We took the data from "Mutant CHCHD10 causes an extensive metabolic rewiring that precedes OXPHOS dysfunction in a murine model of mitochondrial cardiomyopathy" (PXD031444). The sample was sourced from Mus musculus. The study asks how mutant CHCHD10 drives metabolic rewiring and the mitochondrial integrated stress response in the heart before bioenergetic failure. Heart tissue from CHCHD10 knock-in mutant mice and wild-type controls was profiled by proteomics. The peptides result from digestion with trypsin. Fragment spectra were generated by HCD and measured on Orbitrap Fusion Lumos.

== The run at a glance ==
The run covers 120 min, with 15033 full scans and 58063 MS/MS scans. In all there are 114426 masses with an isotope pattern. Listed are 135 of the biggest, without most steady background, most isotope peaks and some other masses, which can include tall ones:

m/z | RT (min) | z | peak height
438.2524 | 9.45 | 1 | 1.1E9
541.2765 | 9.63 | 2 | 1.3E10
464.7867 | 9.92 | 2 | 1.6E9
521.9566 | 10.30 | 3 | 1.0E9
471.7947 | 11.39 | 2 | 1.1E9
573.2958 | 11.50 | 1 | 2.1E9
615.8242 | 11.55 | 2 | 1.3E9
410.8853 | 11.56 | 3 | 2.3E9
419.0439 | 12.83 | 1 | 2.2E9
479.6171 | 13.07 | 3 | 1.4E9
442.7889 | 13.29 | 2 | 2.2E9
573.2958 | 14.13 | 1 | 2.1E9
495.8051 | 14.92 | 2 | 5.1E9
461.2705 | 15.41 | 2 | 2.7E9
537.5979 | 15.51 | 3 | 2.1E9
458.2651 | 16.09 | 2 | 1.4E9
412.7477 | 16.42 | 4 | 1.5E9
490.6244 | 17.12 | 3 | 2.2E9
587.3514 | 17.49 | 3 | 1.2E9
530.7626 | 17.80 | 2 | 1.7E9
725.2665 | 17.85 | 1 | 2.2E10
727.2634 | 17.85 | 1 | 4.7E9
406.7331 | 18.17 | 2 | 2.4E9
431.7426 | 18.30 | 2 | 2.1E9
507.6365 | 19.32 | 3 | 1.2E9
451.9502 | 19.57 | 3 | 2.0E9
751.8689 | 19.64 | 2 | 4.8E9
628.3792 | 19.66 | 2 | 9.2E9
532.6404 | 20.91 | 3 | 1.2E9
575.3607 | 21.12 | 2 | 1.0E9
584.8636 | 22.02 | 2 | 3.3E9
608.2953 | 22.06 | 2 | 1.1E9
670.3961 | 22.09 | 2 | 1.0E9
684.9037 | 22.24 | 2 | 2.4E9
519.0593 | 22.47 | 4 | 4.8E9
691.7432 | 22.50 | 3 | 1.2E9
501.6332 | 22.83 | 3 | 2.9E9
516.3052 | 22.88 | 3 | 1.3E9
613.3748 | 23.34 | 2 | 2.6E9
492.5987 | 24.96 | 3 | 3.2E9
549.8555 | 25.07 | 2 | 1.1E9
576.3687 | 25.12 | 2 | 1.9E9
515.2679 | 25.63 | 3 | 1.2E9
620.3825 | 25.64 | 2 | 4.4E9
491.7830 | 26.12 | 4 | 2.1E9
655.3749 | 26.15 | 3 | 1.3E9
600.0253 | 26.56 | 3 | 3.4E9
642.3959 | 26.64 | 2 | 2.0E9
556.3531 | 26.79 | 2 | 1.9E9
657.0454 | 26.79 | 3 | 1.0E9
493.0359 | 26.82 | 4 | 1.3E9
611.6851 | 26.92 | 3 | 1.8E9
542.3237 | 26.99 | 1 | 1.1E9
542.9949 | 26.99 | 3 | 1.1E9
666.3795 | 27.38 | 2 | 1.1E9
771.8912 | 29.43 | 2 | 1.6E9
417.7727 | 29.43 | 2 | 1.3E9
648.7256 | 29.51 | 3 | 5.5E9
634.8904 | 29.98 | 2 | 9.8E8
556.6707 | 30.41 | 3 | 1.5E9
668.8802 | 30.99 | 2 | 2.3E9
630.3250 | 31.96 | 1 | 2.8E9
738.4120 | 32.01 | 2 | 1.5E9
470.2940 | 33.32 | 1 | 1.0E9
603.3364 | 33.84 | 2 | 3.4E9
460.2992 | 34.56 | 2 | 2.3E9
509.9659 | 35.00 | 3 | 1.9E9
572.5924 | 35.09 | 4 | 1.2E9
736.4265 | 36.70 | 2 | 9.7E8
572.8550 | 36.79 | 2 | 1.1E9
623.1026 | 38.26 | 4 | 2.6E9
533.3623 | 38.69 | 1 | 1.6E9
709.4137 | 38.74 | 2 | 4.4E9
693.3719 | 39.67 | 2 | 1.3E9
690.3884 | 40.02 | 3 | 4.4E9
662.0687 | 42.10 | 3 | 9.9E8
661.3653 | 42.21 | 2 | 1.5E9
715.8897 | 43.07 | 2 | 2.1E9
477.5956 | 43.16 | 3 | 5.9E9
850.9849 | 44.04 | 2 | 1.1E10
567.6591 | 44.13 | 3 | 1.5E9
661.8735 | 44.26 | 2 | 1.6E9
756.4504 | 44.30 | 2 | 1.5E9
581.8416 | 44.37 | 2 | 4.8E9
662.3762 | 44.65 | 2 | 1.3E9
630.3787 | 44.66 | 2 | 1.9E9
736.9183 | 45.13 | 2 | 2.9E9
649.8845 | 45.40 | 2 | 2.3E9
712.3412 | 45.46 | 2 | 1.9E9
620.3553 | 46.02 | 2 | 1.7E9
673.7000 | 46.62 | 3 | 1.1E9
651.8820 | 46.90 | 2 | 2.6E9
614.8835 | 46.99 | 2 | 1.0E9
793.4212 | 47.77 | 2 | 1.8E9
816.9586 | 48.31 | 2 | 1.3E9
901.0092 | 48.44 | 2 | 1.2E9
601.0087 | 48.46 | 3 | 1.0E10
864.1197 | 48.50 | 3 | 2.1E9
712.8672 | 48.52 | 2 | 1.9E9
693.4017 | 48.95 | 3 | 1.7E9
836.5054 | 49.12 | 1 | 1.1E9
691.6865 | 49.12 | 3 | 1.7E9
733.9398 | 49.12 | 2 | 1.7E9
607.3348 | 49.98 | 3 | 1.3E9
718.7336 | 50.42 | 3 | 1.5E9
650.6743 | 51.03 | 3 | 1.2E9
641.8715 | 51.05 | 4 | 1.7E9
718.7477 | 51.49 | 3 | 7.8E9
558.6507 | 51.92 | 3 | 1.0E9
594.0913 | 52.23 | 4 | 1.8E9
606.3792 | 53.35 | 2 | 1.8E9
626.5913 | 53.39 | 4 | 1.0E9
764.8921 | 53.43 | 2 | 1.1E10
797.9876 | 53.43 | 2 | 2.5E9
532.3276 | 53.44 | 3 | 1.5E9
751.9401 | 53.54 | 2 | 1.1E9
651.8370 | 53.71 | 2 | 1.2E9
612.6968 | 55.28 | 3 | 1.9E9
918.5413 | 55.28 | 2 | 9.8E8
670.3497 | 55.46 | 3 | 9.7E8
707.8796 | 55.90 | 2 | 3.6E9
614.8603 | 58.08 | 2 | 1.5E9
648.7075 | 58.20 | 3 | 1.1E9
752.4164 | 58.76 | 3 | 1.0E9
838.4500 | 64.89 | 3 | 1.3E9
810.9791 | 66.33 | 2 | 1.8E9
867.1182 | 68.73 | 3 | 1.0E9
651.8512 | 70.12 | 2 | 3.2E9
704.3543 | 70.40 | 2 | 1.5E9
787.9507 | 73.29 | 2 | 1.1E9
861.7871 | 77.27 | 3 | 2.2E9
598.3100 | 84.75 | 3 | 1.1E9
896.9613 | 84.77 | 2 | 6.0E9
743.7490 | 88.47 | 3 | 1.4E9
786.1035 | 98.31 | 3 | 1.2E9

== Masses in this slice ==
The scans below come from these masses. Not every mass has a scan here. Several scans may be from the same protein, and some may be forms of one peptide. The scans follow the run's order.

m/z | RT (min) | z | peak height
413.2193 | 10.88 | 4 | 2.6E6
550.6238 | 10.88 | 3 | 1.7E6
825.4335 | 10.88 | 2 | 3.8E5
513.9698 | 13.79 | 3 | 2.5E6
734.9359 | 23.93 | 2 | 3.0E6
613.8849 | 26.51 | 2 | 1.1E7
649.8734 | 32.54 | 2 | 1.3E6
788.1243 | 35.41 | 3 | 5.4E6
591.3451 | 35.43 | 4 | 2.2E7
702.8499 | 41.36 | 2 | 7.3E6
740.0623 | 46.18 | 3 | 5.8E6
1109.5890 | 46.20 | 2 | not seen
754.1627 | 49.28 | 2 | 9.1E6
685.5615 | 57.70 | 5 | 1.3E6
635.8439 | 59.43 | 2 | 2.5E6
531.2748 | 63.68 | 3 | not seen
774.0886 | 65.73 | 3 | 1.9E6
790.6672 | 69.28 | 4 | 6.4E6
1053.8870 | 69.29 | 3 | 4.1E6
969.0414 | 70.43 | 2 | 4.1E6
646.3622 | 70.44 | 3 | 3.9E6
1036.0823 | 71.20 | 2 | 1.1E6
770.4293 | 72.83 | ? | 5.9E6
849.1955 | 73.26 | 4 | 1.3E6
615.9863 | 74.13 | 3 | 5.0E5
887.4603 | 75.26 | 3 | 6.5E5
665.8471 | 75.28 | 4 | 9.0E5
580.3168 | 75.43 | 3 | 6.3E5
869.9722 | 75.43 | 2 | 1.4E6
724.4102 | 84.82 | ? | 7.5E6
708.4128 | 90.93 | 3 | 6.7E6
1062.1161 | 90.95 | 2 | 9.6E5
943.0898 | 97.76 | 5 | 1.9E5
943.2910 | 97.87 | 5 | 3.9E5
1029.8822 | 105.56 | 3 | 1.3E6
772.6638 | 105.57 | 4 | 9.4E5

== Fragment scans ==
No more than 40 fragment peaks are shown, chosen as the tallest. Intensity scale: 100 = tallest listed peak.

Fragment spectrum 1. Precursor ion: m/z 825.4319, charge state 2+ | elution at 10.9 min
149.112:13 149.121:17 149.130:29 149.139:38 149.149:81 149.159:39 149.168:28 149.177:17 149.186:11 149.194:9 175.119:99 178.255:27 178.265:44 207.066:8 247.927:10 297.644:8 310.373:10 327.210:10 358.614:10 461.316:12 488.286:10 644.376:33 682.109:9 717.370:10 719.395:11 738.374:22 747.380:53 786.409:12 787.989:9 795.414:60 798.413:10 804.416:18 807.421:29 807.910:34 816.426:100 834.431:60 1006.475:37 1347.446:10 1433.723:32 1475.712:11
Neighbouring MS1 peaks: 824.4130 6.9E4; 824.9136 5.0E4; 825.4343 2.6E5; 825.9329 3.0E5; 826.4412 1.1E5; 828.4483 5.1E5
Fragment ions: 816.43 -> y7+, 175.12 -> y1+, 834.43 -> b4+, 1006.48 -> b6+, 644.38 -> y5+, 738.37 -> b10++, 461.32 -> b1+, 1475.71 -> b10+, 719.40 -> b3+, 798.41 -> y7-H2O+
Sequences that fit:
1. (tmtpro)-REEDGDELARR (0.95)
Source protein: Oxygen-dependent coproporphyrinogen-III oxidase, mitochondrial (Cpox, P36552)

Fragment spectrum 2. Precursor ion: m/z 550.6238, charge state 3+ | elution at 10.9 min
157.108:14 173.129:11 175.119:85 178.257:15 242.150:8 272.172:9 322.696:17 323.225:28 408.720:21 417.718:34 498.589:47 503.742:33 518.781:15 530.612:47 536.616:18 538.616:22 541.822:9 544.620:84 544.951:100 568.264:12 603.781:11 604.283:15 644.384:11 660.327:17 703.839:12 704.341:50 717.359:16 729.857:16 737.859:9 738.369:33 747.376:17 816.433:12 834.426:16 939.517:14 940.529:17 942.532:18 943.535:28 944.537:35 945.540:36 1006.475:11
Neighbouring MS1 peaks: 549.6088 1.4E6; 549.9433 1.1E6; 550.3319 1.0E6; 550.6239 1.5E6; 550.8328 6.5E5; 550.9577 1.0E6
Same neutral mass as scan 1, in a different charge state and at about the same time. The peaks in common include scan 1's b4+, b6+, b10++, y1+, y5+ and y7+.
Fragment ions: 544.95 -> precursor-NH3+++, 175.12 -> y1+, 544.62 -> precursor-H2O+++, 417.72 -> b4++, 738.37 -> b10++, 503.74 -> b6++, 408.72 -> y7++, 322.70 -> y5++, 660.33 -> b9++, 834.43 -> b4+, 729.86 -> b10-NH3++, 157.11 -> y1-H2O+, 816.43 -> y7+, 568.26 -> b7++, 1006.48 -> b6+, 644.38 -> y5+
Sequences that fit:
1. (tmtpro)-REEDGDELARR (0.99)
Source protein: Oxygen-dependent coproporphyrinogen-III oxidase, mitochondrial (Cpox, P36552)

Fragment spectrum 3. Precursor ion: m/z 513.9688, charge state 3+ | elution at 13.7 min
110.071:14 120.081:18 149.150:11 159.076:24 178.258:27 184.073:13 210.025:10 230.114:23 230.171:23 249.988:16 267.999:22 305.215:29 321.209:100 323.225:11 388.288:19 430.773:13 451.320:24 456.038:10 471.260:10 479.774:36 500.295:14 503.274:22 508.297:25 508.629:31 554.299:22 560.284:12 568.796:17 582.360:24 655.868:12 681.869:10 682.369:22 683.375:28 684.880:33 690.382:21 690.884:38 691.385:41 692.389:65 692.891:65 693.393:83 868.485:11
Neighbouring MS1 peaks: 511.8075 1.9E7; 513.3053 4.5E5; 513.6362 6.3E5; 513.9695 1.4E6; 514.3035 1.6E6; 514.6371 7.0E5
Fragment ions: 479.77 -> b5++, 508.63 -> precursor-NH3+++ isotope, 305.22 -> whole tag, 508.30 -> precursor-NH3+++, 582.36 -> y2+, 451.32 -> y1+, 471.26 -> b5-NH3++
Sequences that fit:
1. (tmtpro)-RRPEDMK(tmtpro) (0.85)
Source protein: Oxygen-dependent coproporphyrinogen-III oxidase, mitochondrial (Cpox, P36552)

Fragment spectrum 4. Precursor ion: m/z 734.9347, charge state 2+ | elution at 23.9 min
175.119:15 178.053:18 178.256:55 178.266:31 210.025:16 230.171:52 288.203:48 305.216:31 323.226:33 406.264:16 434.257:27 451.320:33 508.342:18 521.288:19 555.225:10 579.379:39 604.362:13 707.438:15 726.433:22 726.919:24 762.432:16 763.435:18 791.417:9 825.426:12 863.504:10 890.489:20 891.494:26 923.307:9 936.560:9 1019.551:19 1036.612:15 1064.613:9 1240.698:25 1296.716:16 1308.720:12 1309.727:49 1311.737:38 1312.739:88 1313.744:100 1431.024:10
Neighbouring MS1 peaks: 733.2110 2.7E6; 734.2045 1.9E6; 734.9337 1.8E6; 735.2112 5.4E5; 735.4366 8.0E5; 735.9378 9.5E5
Fragment ions: 579.38 -> y3+, 451.32 -> y1+, 305.22 -> whole tag, 434.26 -> b1+, 890.49 -> b5+, 521.29 -> b2+, 406.26 -> a1+, 762.43 -> b4+, 707.44 -> y4+
Sequences that fit:
1. (tmtpro)-ESLQQGAK(tmtpro) (0.95)
Source protein: Signal transducer and transcription activator 6 (Stat6, P52633)

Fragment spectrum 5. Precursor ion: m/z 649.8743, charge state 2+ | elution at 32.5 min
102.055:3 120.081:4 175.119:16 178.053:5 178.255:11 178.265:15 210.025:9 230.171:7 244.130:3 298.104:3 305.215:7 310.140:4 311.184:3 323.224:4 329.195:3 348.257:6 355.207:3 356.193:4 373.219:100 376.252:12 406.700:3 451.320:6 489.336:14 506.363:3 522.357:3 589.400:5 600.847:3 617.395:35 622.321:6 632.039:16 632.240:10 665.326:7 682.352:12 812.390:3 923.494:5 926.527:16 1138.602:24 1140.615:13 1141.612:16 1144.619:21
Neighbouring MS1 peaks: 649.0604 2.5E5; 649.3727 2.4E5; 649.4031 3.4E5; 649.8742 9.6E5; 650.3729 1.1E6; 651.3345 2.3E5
Fragment ions: 373.22 -> y3+, 617.40 -> b3+, 175.12 -> y1+, 926.53 -> b6+, 489.34 -> b2+, 682.35 -> y6+, 376.25 -> b1+, 665.33 -> y6-NH3+, 305.22 -> whole tag, 348.26 -> a1+, 923.49 -> y8+, 589.40 -> a3+, 356.19 -> y3-NH3+, 310.14 -> internal PPD, 355.21 -> y3-H2O+
Sequences that fit:
1. (tmtpro)-ALQPPDPTR (0.95)
Source protein: Iron-sulfur cluster co-chaperone protein HscB (Hscb, Q8K3A0)

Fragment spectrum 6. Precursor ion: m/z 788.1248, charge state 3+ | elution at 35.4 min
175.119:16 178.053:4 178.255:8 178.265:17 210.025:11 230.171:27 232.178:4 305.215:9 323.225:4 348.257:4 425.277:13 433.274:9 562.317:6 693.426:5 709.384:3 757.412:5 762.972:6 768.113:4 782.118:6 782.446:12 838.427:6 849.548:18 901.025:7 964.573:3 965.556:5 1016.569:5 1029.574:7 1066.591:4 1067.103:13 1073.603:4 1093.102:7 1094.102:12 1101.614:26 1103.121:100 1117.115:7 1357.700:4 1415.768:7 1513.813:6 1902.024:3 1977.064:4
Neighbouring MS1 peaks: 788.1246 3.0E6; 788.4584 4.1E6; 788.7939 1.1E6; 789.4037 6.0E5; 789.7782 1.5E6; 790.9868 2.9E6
Fragment ions: 849.55 -> y4+, 175.12 -> y1+, 425.28 -> y4++, 782.45 -> precursor-NH3+++, 433.27 -> b1+, 305.22 -> whole tag, 901.03 -> y9++, 762.97 -> y7++, 1513.81 -> b7+, 838.43 -> b4+, 562.32 -> b2+, 782.12 -> precursor-H2O+++, 965.56 -> y10++, 757.41 -> b7++, 709.38 -> b3+, 964.57 -> y5+
Sequences that fit:
1. (tmtpro)-QEFEK(tmtpro)QDELK(tmtpro)R (0.99)
Source protein: Cullin-associated NEDD8-dissociated protein 1 (Cand1, Q6ZQ38)

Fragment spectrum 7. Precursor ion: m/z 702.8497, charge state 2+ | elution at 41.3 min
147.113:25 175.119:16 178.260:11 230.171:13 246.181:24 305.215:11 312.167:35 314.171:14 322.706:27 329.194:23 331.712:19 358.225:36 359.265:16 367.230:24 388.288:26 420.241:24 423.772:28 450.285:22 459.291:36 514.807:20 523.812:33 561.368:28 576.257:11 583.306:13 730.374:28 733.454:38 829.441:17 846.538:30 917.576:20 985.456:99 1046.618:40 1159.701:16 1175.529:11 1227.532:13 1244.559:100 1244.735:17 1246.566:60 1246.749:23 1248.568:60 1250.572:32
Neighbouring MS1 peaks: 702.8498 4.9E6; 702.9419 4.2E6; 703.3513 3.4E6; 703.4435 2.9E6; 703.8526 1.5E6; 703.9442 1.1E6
Fragment ions: 985.46 -> y8+, 312.17 -> y3-NH3+, 730.37 -> b3+, 420.24 -> b1+, 329.19 -> y3+, 829.44 -> b4+, 175.12 -> y1+, 583.31 -> b2+, 576.26 -> y5+, 305.22 -> whole tag
Sequences that fit:
1. (tmtpro)-DYFVSC(cam)PGR (0.99)
Source protein: Hemopexin (Hpx, Q91X72)

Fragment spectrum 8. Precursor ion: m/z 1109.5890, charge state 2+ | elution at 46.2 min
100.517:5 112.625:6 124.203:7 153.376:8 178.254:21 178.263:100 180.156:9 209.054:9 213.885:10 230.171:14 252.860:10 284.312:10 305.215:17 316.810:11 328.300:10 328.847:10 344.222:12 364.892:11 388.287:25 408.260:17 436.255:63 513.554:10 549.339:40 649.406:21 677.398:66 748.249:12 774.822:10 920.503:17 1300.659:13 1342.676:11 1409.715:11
Fragment ions: 677.40 -> b3+, 436.26 -> b1+, 549.34 -> b2+, 649.41 -> a3+, 920.50 -> y5+, 408.26 -> a1+, 305.22 -> whole tag
Sequences that fit:
1. (tmtpro)-MLQPSGPPADK(tmtpro)PEEN (0.90)
Source protein: Splicing factor 3B subunit 5 (Sf3b5, Q923D4)

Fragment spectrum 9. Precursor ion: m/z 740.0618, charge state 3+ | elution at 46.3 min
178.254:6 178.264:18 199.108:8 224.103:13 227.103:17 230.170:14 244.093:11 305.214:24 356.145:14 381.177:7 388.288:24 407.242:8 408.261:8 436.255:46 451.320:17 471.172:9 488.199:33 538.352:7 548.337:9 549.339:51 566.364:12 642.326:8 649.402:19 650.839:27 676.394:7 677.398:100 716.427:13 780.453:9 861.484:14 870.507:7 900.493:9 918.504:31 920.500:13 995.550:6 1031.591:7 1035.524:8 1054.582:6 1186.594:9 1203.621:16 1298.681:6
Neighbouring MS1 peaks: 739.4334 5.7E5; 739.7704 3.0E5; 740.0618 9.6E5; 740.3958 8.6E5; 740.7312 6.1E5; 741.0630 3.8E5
The same neutral mass as scan 8, at another charge and at about the same time. Recurring here: that scan's b1+, b2+, b3+ and y5+.
Fragment ions: 677.40 -> b3+, 549.34 -> b2+, 436.26 -> b1+, 488.20 -> y4+, 918.50 -> b6+, 650.84 -> y9++, 305.21 -> whole tag, 649.40 -> a3+, 227.10 -> internal PE, 1203.62 -> y8+, 356.15 -> internal PEE, 861.48 -> b5+, 716.43 -> internal PADK(tmtpro), 920.50 -> y5+, 244.09 -> y2-H2O+, 471.17 -> y4-NH3+, 548.34 -> internal DK(tmtpro), 1186.59 -> y8-NH3+, 900.49 -> b6-H2O+, 642.33 -> y9-NH3++, 199.11 -> internal PE-CO, 1035.52 -> y6+, 408.26 -> a1+, 381.18 -> internal PPAD, 1298.68 -> b10+
Sequences that fit:
1. (tmtpro)-MLQPSGPPADK(tmtpro)PEEN (0.99)
Source protein: Splicing factor 3B subunit 5 (Sf3b5, Q923D4)

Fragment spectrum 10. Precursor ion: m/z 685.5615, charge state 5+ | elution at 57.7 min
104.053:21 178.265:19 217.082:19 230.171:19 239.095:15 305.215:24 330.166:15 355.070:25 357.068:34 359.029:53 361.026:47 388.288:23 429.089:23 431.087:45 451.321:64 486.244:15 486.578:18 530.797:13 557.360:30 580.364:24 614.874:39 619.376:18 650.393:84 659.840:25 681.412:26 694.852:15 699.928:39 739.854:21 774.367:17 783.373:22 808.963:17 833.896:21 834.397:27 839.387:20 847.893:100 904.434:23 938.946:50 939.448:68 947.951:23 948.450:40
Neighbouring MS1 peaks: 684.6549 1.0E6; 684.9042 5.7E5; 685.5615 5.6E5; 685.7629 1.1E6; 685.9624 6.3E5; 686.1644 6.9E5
Fragment ions: 847.89 -> b11++, 650.39 -> y6++, 939.45 -> b13-H2O++ isotope, 451.32 -> y1+, 938.95 -> b13-H2O++, 948.45 -> b13++ isotope, 699.93 -> y7++, 614.87 -> y5++, 557.36 -> y4++, 681.41 -> y3+, 659.84 -> b8++, 580.36 -> y2+, 305.22 -> whole tag, 947.95 -> b13++, 904.43 -> b12++, 783.37 -> b10++, 104.05 -> M immonium, 739.85 -> b9++, 839.39 -> b11-NH3++, 217.08 -> internal SE, 619.38 -> internal ADK(tmtpro), 808.96 -> y9++, 774.37 -> b10-H2O++, 330.17 -> internal SEL, 530.80 -> b6++
Sequences that fit:
1. (tmtpro)-FHTVRDEEC(cam)SELSMVADK(tmtpro)TEK(tmtpro) (0.99)
Source protein: Major urinary protein 11 (Mup11, P04938) (or a close relative)

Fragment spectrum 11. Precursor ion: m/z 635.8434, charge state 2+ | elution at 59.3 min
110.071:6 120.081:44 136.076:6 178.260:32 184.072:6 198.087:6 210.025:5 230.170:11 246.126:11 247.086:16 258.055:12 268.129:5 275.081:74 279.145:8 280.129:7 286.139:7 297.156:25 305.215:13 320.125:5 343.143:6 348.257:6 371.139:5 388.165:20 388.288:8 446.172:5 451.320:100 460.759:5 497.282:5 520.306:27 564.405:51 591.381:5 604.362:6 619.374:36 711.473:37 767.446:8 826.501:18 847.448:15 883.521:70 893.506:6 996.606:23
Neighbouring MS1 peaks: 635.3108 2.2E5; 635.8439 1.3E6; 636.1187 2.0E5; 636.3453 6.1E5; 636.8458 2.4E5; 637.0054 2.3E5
Fragment ions: 451.32 -> y1+, 275.08 -> b2+, 883.52 -> y5+, 564.41 -> y2+, 120.08 -> F immonium, 711.47 -> y3+, 996.61 -> y6+, 388.17 -> b3+, 826.50 -> y4+, 247.09 -> a2+, 305.22 -> whole tag, 258.06 -> b2-NH3+, 286.14 -> internal IGD, 320.13 -> internal GDF, 371.14 -> b3-NH3+, 446.17 -> internal C(cam)IGD
Sequences that fit:
1. NC(cam)IGDFLK(tmtpro) (0.99)
Source protein: Cullin-associated NEDD8-dissociated protein 1 (Cand1, Q6ZQ38)

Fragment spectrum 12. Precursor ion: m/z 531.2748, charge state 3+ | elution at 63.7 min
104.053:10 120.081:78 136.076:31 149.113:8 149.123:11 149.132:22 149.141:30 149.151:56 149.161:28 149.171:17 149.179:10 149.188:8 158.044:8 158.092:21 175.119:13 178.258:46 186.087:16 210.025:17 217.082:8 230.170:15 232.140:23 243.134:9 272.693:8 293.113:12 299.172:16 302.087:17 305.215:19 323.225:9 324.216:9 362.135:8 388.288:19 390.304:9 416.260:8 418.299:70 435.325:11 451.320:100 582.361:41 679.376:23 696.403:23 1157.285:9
Fragment ions: no ion series assigned
Sequences that fit: no confident match

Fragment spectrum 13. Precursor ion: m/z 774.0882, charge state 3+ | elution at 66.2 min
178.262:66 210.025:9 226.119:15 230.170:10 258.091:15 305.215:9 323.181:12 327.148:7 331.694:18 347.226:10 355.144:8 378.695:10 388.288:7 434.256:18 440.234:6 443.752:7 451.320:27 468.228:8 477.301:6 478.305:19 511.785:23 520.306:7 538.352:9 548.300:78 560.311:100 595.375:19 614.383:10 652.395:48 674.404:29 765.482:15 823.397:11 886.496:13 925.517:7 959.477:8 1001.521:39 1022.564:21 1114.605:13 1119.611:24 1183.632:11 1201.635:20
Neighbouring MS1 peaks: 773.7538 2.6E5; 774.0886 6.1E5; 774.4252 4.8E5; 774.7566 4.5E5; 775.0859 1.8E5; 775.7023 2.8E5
Fragment ions: 560.31 -> y8++, 548.30 -> b2+, 652.40 -> y4+, 1001.52 -> b6+, 451.32 -> y1+, 1119.61 -> y8+, 511.79 -> y7++, 1022.56 -> y7+, 1201.64 -> b8+, 595.38 -> y3+, 434.26 -> b1+, 765.48 -> y5+, 258.09 -> internal PC(cam), 226.12 -> internal PQ, 1114.61 -> b7+, 886.50 -> b5+, 1183.63 -> b8-H2O+, 305.22 -> whole tag, 538.35 -> y2+, 355.14 -> internal PPC(cam), 468.23 -> internal PPC(cam)L, 925.52 -> y6+, 520.31 -> a2+
Sequences that fit:
1. (tmtpro)-ENPQLDISPPC(cam)LGGSK(tmtpro) (0.99)
Source protein: BolA-like protein 1 (Bola1, Q9D8S9)

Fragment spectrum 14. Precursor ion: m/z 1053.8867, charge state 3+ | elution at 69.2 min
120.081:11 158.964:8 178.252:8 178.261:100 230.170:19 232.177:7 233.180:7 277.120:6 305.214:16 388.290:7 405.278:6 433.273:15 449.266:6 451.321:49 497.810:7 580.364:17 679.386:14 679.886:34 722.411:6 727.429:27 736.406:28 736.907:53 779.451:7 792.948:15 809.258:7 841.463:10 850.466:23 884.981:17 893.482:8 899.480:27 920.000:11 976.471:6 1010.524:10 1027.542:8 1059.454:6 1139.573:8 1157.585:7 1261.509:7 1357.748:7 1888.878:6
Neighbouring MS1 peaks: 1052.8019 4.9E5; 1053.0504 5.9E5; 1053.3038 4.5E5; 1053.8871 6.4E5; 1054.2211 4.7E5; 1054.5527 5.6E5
Fragment ions: 451.32 -> y1+, 736.41 -> b7++, 727.43 -> y3+, 899.48 -> y5+, 884.98 -> b10-NH3++, 580.36 -> y2+, 305.21 -> whole tag, 792.95 -> b8++, 433.27 -> b1+, 679.39 -> b6++, 120.08 -> F immonium, 920.00 -> b11-H2O++, 841.46 -> b9-NH3++, 1027.54 -> y6+, 893.48 -> b10++, 497.81 -> b3++, 277.12 -> internal EF, 405.28 -> a1+
Sequences that fit:
1. (tmtpro)-QK(tmtpro)EFTDNINSAFEQGDFEK(tmtpro) (0.99)
Source protein: Iron-sulfur cluster co-chaperone protein HscB (Hscb, Q8K3A0)

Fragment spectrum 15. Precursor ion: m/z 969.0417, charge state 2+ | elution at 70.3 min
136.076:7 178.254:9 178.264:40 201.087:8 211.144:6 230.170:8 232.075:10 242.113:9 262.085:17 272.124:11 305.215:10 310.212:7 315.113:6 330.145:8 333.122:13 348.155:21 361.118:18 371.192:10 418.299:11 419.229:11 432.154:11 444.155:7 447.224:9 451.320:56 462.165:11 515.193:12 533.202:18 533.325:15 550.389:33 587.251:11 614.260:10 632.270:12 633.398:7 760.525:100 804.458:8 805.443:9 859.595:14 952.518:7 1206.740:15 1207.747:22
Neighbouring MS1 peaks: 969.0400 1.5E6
Fragment ions: 760.53 -> y4+, 451.32 -> y1+, 550.39 -> y2+, 1207.75 -> y8+ isotope, 348.16 -> internal PSY, 361.12 -> internal C(cam)AE, 533.20 -> b5+, 262.09 -> b2+, 1206.74 -> y8+, 859.60 -> y5+, 333.12 -> b3+, 515.19 -> b5-H2O+, 632.27 -> b6+, 432.15 -> internal C(cam)AEA, 462.17 -> b4+, 272.12 -> internal AEA, 371.19 -> internal AEAV, 614.26 -> b6-H2O+, 305.22 -> whole tag, 232.08 -> internal C(cam)A, 447.22 -> internal VPSY, 330.15 -> internal PSY-H2O, 201.09 -> internal AE, 444.16 -> b4-H2O+, 310.21 -> internal VPI, 136.08 -> Y immonium, 315.11 -> b3-H2O+, 211.14 -> internal PI
Sequences that fit:
1. TC(cam)AEAVVPSYVPIVK(tmtpro) (0.99)
Source protein: Oxygen-dependent coproporphyrinogen-III oxidase, mitochondrial (Cpox, P36552)

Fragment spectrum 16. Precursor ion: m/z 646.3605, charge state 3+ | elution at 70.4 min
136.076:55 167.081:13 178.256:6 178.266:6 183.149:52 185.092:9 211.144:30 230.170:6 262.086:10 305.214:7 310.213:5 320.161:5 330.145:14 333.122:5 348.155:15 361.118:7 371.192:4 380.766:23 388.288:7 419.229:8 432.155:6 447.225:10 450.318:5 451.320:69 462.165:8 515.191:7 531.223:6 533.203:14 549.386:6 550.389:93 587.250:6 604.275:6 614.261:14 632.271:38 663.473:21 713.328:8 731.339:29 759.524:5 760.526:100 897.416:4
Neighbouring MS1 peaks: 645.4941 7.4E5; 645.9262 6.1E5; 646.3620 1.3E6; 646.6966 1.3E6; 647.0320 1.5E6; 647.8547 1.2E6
Same neutral mass as scan 15, at another charge and at about the same time. Recurring here: scan 15's b2+, b3+, b4+, b5+, b6+, y1+, y2+ and y4+.
Fragment ions: 760.53 -> y4+, 550.39 -> y2+, 451.32 -> y1+, 136.08 -> Y immonium, 183.15 -> internal PI-CO, 632.27 -> b6+, 211.14 -> internal PI, 731.34 -> b7+, 380.77 -> y4++, 663.47 -> y3+, 348.16 -> internal PSY, 330.15 -> internal PSY-H2O, 533.20 -> b5+, 614.26 -> b6-H2O+, 167.08 -> internal PS-H2O, 262.09 -> b2+, 447.23 -> internal VPSY, 185.09 -> internal PS, 462.17 -> b4+, 713.33 -> b7-H2O+, 515.19 -> b5-H2O+, 305.21 -> whole tag, 361.12 -> internal C(cam)AE, 432.16 -> internal C(cam)AEA, 604.28 -> a6+, 333.12 -> b3+, 310.21 -> internal VPI, 897.42 -> b9-H2O+, 371.19 -> internal AEAV
Sequences that fit:
1. TC(cam)AEAVVPSYVPIVK(tmtpro) (0.99)
Source protein: Oxygen-dependent coproporphyrinogen-III oxidase, mitochondrial (Cpox, P36552)

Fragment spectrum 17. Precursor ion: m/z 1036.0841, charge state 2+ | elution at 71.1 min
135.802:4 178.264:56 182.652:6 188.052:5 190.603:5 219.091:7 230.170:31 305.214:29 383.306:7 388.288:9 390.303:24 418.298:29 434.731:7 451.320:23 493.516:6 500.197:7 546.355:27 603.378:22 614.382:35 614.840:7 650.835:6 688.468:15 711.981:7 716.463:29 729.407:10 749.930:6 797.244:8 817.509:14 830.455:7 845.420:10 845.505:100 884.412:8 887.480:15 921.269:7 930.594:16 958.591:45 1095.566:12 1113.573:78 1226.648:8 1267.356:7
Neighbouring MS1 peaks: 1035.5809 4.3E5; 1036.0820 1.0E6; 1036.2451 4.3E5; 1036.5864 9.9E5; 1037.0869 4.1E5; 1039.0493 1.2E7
Fragment ions: 845.51 -> b5+, 1113.57 -> y7+, 958.59 -> b6+, 614.38 -> y2+, 716.46 -> b4+, 418.30 -> b1+, 305.21 -> whole tag, 546.36 -> b2+, 390.30 -> a1+, 451.32 -> y1+, 603.38 -> b3+, 930.59 -> a6+, 887.48 -> y5+, 688.47 -> a4+, 817.51 -> a5+, 1095.57 -> y7-H2O+, 729.41 -> y3+, 1226.65 -> y8+, 500.20 -> internal PEGTD, 830.46 -> y4+
Sequences that fit:
1. (tmtpro)-LQGIEIPEGTDYK(tmtpro) (0.99)
Source protein: Iron-sulfur cluster co-chaperone protein HscB (Hscb, Q8K3A0)

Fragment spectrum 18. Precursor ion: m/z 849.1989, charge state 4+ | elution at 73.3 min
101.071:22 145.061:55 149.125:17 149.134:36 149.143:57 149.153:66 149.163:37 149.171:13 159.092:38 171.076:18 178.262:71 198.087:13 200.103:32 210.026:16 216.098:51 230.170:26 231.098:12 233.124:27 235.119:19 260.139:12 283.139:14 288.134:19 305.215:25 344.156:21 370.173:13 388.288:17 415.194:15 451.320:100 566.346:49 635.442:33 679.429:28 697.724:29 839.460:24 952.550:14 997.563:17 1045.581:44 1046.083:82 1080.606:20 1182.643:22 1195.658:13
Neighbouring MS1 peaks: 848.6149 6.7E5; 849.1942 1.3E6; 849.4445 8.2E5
Fragment ions: 451.32 -> y1+, 1046.08 -> y13++ isotope, 145.06 -> b2+, 216.10 -> b3+, 566.35 -> y2+, 1045.58 -> y13++, 159.09 -> W immonium, 679.43 -> y3+, 305.22 -> whole tag, 839.46 -> y4+, 101.07 -> Q immonium, 344.16 -> b4+, 1080.61 -> y7+, 415.19 -> b5+, 952.55 -> y5+, 198.09 -> b3-H2O+
Sequences that fit:
1. SGAQATWTEVSWPHEK(tmtpro)VDGALC(cam)LDK(tmtpro) (0.90)
Source protein: Hemopexin (Hpx, Q91X72)

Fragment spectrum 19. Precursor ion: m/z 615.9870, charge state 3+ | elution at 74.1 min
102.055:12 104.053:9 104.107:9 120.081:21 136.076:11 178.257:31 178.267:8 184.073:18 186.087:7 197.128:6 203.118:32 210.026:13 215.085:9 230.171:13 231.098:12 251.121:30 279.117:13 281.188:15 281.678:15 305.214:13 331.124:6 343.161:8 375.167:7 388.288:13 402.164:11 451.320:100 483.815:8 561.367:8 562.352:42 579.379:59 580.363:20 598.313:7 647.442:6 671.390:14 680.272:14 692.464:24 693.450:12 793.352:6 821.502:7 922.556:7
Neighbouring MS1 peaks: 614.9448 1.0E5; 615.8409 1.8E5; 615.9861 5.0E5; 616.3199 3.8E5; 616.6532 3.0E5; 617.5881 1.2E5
Fragment ions: 451.32 -> y1+, 579.38 -> y2+, 562.35 -> y2-NH3+, 251.12 -> a2+, 692.46 -> y3+, 120.08 -> F immonium, 281.68 -> y2-NH3++, 680.27 -> b6+, 279.12 -> b2+, 305.21 -> whole tag, 231.10 -> internal TE, 102.06 -> E immonium, 402.16 -> internal ATND, 104.05 -> M immonium, 561.37 -> y2-H2O+, 343.16 -> internal NDL, 922.56 -> y5+, 821.50 -> y4+, 331.12 -> internal TND, 793.35 -> b7+
Sequences that fit:
1. FMATNDLMTELQK(tmtpro) (0.99)
Source protein: Cullin-associated NEDD8-dissociated protein 1 (Cand1, Q6ZQ38)

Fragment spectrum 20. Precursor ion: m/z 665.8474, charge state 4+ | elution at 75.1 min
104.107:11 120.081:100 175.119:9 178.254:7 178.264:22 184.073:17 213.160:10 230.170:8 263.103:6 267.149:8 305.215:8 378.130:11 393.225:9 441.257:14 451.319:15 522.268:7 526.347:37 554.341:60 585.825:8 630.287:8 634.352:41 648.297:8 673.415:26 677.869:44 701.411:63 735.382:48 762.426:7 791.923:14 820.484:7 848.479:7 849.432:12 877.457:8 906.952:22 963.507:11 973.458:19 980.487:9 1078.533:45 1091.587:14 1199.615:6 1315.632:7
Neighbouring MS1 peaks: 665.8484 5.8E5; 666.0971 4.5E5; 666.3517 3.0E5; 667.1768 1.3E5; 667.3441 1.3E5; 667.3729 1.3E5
Fragment ions: 120.08 -> F immonium, 701.41 -> b7+, 554.34 -> b6+, 735.38 -> y10++, 1078.53 -> b10+, 677.87 -> y9++, 634.35 -> y8++, 526.35 -> a6+, 673.42 -> a7+, 906.95 -> y13++, 791.92 -> y11++, 441.26 -> b5+, 849.43 -> y12++, 378.13 -> internal FDD, 963.51 -> b9+, 393.23 -> y3+, 175.12 -> y1+, 980.49 -> y14++, 585.83 -> y7++, 305.22 -> whole tag, 820.48 -> a8+, 848.48 -> b8+, 522.27 -> y4+, 263.10 -> internal FD
Sequences that fit:
1. RGIGGIFFDDLDSPSK(tmtpro)EEAFR (0.99)
Source protein: Oxygen-dependent coproporphyrinogen-III oxidase, mitochondrial (Cpox, P36552)

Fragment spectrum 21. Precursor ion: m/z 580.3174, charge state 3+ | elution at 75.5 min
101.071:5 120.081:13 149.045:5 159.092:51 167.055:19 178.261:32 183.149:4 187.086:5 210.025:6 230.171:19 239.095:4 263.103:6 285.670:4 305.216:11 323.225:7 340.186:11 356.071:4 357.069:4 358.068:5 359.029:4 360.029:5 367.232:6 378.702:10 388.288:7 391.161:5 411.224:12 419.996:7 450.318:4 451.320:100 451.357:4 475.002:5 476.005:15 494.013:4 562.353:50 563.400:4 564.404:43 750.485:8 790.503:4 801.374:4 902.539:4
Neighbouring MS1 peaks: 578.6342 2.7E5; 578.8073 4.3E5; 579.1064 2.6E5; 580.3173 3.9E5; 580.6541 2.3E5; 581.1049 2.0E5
Fragment ions: 451.32 -> y1+, 159.09 -> W immonium, 564.40 -> y2+, 120.08 -> F immonium, 411.22 -> internal PLEA, 340.19 -> internal PLE, 305.22 -> whole tag, 750.49 -> y3+, 263.10 -> b2+, 367.23 -> y3-NH3++, 101.07 -> Q immonium, 391.16 -> b3+, 801.37 -> b7+
Sequences that fit:
1. FDQPLEASTWLK(tmtpro) (0.99)
Source protein: Small ribosomal subunit protein mS29 (Dap3, Q9ER88)

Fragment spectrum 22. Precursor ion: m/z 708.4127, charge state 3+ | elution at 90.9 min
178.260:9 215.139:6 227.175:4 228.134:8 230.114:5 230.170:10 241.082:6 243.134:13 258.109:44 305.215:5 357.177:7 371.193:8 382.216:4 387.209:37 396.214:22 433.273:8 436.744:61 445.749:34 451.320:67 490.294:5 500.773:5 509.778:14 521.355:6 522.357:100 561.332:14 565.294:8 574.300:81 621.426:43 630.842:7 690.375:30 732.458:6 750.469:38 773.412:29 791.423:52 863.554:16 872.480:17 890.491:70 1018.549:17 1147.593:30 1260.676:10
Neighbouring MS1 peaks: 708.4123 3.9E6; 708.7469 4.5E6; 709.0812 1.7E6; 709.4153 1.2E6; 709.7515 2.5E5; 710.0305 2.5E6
Fragment ions: 522.36 -> y2+, 890.49 -> b6+, 451.32 -> y1+, 791.42 -> b5+, 258.11 -> internal QE, 621.43 -> y3+, 750.47 -> y4+, 1147.59 -> b8+, 690.38 -> b4+, 773.41 -> b5-H2O+, 1018.55 -> b7+, 872.48 -> b6-H2O+, 863.55 -> y5+, 561.33 -> b3+, 243.13 -> internal EL, 1260.68 -> b9+, 433.27 -> b1+, 228.13 -> internal VQ, 371.19 -> internal QEL, 357.18 -> internal VQE, 732.46 -> y4-H2O+, 215.14 -> internal EL-CO, 305.22 -> whole tag, 230.11 -> internal QE-CO, 490.29 -> b2+, 227.18 -> internal LL
Sequences that fit:
1. (tmtpro)-QGAETVQELLEVAK(tmtpro) (0.99)
Source protein: Ectonucleoside triphosphate diphosphohydrolase 5 (Entpd5, Q9WUZ9)

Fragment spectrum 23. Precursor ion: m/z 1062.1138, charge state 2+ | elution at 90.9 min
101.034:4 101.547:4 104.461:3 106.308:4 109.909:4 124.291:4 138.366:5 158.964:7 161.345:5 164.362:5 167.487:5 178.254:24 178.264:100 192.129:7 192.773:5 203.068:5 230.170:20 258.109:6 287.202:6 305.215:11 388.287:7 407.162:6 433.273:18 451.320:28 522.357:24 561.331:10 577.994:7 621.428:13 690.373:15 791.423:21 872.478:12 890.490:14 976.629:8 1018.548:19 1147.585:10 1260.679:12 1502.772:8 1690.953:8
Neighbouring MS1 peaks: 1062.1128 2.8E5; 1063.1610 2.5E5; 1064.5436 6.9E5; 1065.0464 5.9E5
The same neutral mass as scan 22, at another charge and at about the same time. The peaks in common include scan 22's b5+, b6+, b7+, b8+, b9+, y1+, y2+ and y3+.
Fragment ions: 451.32 -> y1+, 522.36 -> y2+, 791.42 -> b5+, 1018.55 -> b7+, 433.27 -> b1+, 690.37 -> b4+, 890.49 -> b6+, 621.43 -> y3+, 1260.68 -> b9+, 872.48 -> b6-H2O+, 305.22 -> whole tag, 1147.59 -> b8+, 561.33 -> b3+, 976.63 -> y6+, 1690.95 -> y13+, 258.11 -> internal QE
Sequences that fit:
1. (tmtpro)-QGAETVQELLEVAK(tmtpro) (0.99)
Source protein: Ectonucleoside triphosphate diphosphohydrolase 5 (Entpd5, Q9WUZ9)

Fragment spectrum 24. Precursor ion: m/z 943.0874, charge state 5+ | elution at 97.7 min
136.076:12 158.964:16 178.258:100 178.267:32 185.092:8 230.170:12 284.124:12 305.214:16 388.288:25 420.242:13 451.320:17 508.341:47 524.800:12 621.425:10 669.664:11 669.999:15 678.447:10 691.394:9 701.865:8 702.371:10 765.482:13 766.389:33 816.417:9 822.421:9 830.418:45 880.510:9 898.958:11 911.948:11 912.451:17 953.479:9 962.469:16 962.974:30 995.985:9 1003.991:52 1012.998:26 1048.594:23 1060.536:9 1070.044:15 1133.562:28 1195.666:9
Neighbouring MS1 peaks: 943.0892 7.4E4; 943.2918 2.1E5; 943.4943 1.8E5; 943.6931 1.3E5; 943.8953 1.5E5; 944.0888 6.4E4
Fragment ions: 1003.99 -> b14-H2O++, 508.34 -> y2+, 830.42 -> b11++, 766.39 -> b10++, 962.97 -> b13++ isotope, 1133.56 -> b16++, 1013.00 -> b14++, 1048.59 -> y8+, 451.32 -> y1+, 912.45 -> b12++ isotope, 305.21 -> whole tag, 962.47 -> b13++, 765.48 -> y5+, 420.24 -> b1+, 284.12 -> internal PAD, 524.80 -> y8++, 136.08 -> Y immonium, 911.95 -> b12++, 702.37 -> b9++ isotope, 621.43 -> y3+, 678.45 -> y4+, 691.39 -> internal EEK(tmtpro), 1060.54 -> b15-H2O++, 1195.67 -> y9+, 880.51 -> y6+, 701.87 -> b9++
Sequences that fit:
1. (tmtpro)-DLNLERDNQEQYTTIQIANMMEEK(tmtpro)FPADSGLGK(tmtpro) (0.99)
Source protein: Interferon-activable protein 204 (Ifi204, P0DOV2) (or a close relative)

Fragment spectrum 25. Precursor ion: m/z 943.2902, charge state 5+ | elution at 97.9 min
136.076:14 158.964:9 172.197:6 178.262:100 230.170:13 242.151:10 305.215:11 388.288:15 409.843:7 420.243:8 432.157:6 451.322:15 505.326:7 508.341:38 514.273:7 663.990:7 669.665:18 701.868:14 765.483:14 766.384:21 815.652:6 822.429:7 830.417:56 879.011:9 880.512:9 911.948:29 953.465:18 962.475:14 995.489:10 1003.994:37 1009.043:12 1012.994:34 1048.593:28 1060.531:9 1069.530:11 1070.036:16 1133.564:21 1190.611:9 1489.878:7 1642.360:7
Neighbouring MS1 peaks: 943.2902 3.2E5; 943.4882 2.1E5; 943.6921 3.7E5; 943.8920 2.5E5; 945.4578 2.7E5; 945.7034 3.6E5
Fragment ions: 830.42 -> b11++, 508.34 -> y2+, 1003.99 -> b14-H2O++, 1012.99 -> b14++, 911.95 -> b12++, 1048.59 -> y8+, 766.38 -> b10++, 1133.56 -> b16++, 953.47 -> b13-H2O++, 1070.04 -> b15++ isotope, 451.32 -> y1+, 962.48 -> b13++, 701.87 -> b9++, 765.48 -> y5+, 136.08 -> Y immonium, 1009.04 -> y13++, 1069.53 -> b15++, 305.22 -> whole tag, 242.15 -> internal IQ, 1060.53 -> b15-H2O++, 879.01 -> y11++, 880.51 -> y6+, 420.24 -> b1+, 822.43 -> internal MEEK(tmtpro), 505.33 -> a2+
Sequences that fit:
1. (tmtpro)-DLNLERDNQEQYTTIQIANMMEEK(tmtpro)FPADSGLGK(tmtpro) as its M+1 isotope (0.90)
2. (tmtpro)-DLNLERDNQEQYTTIQIAN(deam)MMEEK(tmtpro)FPADSGLGK(tmtpro) (0.10)
The extra dalton could be deamidation or an isotope peak.
Source protein: Interferon-activable protein 204 (Ifi204, P0DOV2) (or a close relative)

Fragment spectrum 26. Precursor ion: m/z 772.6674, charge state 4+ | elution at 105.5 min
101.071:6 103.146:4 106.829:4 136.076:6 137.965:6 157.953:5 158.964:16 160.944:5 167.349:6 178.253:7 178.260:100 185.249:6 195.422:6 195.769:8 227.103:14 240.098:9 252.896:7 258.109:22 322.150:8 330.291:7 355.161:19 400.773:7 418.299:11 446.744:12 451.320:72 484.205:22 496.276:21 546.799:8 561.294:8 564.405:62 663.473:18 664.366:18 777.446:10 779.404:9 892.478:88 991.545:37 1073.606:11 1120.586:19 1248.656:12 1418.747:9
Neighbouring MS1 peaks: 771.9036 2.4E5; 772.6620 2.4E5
Fragment ions: 892.48 -> b5+, 451.32 -> y1+, 564.41 -> y2+, 991.55 -> b6+, 258.11 -> internal EQ, 484.21 -> internal PEQE, 355.16 -> internal PEQ, 1120.59 -> b7+, 664.37 -> b3+, 663.47 -> y3+, 227.10 -> internal PE, 1248.66 -> b8+, 418.30 -> b1+, 1073.61 -> y6+, 777.45 -> b4+, 240.10 -> internal EQ-H2O, 1418.75 -> b10+, 101.07 -> Q immonium, 136.08 -> Y immonium
Sequences that fit:
1. (tmtpro)-LMDLDVEQLGIPEQEYSC(cam)VIK(tmtpro) (0.90)
Source protein: Proliferating cell nuclear antigen (Pcna, P17918)

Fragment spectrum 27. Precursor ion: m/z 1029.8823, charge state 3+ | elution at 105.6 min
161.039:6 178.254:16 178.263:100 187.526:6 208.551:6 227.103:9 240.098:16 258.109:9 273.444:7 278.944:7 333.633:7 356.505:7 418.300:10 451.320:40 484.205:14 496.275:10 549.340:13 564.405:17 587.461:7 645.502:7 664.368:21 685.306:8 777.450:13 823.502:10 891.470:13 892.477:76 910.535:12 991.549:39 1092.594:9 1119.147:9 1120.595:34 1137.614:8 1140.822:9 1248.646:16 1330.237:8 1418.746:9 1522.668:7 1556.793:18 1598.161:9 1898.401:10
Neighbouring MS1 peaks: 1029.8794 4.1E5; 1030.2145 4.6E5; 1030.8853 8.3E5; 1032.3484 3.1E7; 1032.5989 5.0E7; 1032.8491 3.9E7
Same neutral mass as scan 26, at another charge and at about the same time. Recurring here: that scan's b4+, b5+, b6+, b7+, b8+, b10+, y1+ and y2+.
Fragment ions: 892.48 -> b5+, 451.32 -> y1+, 991.55 -> b6+, 1120.60 -> b7+, 664.37 -> b3+, 1556.79 -> y10+, 564.41 -> y2+, 240.10 -> internal EQ-H2O, 1248.65 -> b8+, 484.21 -> internal PEQE, 777.45 -> b4+, 549.34 -> b2+, 910.54 -> y5+, 418.30 -> b1+, 823.50 -> y4+, 227.10 -> internal PE, 1092.59 -> a7+, 258.11 -> internal EQ, 1418.75 -> b10+
Sequences that fit:
1. (tmtpro)-LMDLDVEQLGIPEQEYSC(cam)VIK(tmtpro) (0.99)
Source protein: Proliferating cell nuclear antigen (Pcna, P17918)

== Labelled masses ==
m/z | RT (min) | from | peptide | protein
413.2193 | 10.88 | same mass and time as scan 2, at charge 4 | (tmtpro)-REEDGDELARR | Cpox
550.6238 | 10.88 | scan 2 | (tmtpro)-REEDGDELARR | Cpox
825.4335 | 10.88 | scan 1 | (tmtpro)-REEDGDELARR | Cpox
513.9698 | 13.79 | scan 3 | (tmtpro)-RRPEDMK(tmtpro) | Cpox
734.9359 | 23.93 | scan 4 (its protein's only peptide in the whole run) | (tmtpro)-ESLQQGAK(tmtpro) | Stat6 (rests on one peptide)
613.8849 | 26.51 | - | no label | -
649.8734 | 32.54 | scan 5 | (tmtpro)-ALQPPDPTR | Hscb
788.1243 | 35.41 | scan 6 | (tmtpro)-QEFEK(tmtpro)QDELK(tmtpro)R | Cand1
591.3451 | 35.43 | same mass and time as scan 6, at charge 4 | (tmtpro)-QEFEK(tmtpro)QDELK(tmtpro)R | Cand1
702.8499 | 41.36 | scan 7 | (tmtpro)-DYFVSC(cam)PGR | Hpx
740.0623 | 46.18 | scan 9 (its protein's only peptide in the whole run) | (tmtpro)-MLQPSGPPADK(tmtpro)PEEN | Sf3b5 (rests on one peptide)
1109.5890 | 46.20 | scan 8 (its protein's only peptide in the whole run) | (tmtpro)-MLQPSGPPADK(tmtpro)PEEN | Sf3b5 (rests on one peptide)
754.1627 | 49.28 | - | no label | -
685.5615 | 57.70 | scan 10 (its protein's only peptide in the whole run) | (tmtpro)-FHTVRDEEC(cam)SELSMVADK(tmtpro)TEK(tmtpro) | Mup11 (or a close relative) (rests on one peptide)
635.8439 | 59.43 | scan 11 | NC(cam)IGDFLK(tmtpro) | Cand1
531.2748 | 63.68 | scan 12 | no label | -
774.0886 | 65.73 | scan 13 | (tmtpro)-ENPQLDISPPC(cam)LGGSK(tmtpro) | Bola1
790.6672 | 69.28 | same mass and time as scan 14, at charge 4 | (tmtpro)-QK(tmtpro)EFTDNINSAFEQGDFEK(tmtpro) | Hscb
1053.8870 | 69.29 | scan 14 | (tmtpro)-QK(tmtpro)EFTDNINSAFEQGDFEK(tmtpro) | Hscb
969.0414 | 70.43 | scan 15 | TC(cam)AEAVVPSYVPIVK(tmtpro) | Cpox
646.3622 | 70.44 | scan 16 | TC(cam)AEAVVPSYVPIVK(tmtpro) | Cpox
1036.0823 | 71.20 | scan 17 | (tmtpro)-LQGIEIPEGTDYK(tmtpro) | Hscb
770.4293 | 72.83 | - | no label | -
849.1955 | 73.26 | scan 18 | SGAQATWTEVSWPHEK(tmtpro)VDGALC(cam)LDK(tmtpro) | Hpx
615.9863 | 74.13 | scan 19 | FMATNDLMTELQK(tmtpro) | Cand1
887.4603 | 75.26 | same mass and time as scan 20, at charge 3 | RGIGGIFFDDLDSPSK(tmtpro)EEAFR | Cpox
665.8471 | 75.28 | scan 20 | RGIGGIFFDDLDSPSK(tmtpro)EEAFR | Cpox
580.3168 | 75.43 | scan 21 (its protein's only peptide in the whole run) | FDQPLEASTWLK(tmtpro) | Dap3 (rests on one peptide)
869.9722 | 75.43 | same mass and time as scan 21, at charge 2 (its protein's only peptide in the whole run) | FDQPLEASTWLK(tmtpro) | Dap3 (rests on one peptide)
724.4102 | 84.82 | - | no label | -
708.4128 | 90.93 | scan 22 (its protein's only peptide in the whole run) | (tmtpro)-QGAETVQELLEVAK(tmtpro) | Entpd5 (rests on one peptide)
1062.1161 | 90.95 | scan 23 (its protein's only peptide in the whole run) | (tmtpro)-QGAETVQELLEVAK(tmtpro) | Entpd5 (rests on one peptide)
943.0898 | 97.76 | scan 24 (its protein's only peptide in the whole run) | (tmtpro)-DLNLERDNQEQYTTIQIANMMEEK(tmtpro)FPADSGLGK(tmtpro) | Ifi204 (or a close relative) (rests on one peptide)
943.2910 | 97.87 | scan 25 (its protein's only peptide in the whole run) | (tmtpro)-DLNLERDNQEQYTTIQIANMMEEK(tmtpro)FPADSGLGK(tmtpro) as its M+1 isotope | Ifi204 (or a close relative) (rests on one peptide)
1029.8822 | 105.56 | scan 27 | (tmtpro)-LMDLDVEQLGIPEQEYSC(cam)VIK(tmtpro) | Pcna
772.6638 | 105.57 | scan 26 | (tmtpro)-LMDLDVEQLGIPEQEYSC(cam)VIK(tmtpro) | Pcna

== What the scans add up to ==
- Scans 1, 2, 3, 15, 16 and 20: 4 peptides of Oxygen-dependent coproporphyrinogen-III oxidase, mitochondrial (Cpox, P36552). These scans cover residues 105-115, 132-138, 321-341 and 345-359 of its 443 residues.
- Scans 5, 14 and 17: 3 peptides of Iron-sulfur cluster co-chaperone protein HscB (Hscb, Q8K3A0). These scans cover residues 62-70, 143-155 and 191-209 of its 234 residues.
- Scans 6, 11 and 19: 3 peptides of Cullin-associated NEDD8-dissociated protein 1 (Cand1, Q6ZQ38). These scans cover residues 24-36, 1006-1013 and 1164-1174 of its 1230 residues.
- Scans 7 and 18: 2 peptides of Hemopexin (Hpx, Q91X72). These scans cover residues 225-233 and 385-409 of its 460 residues.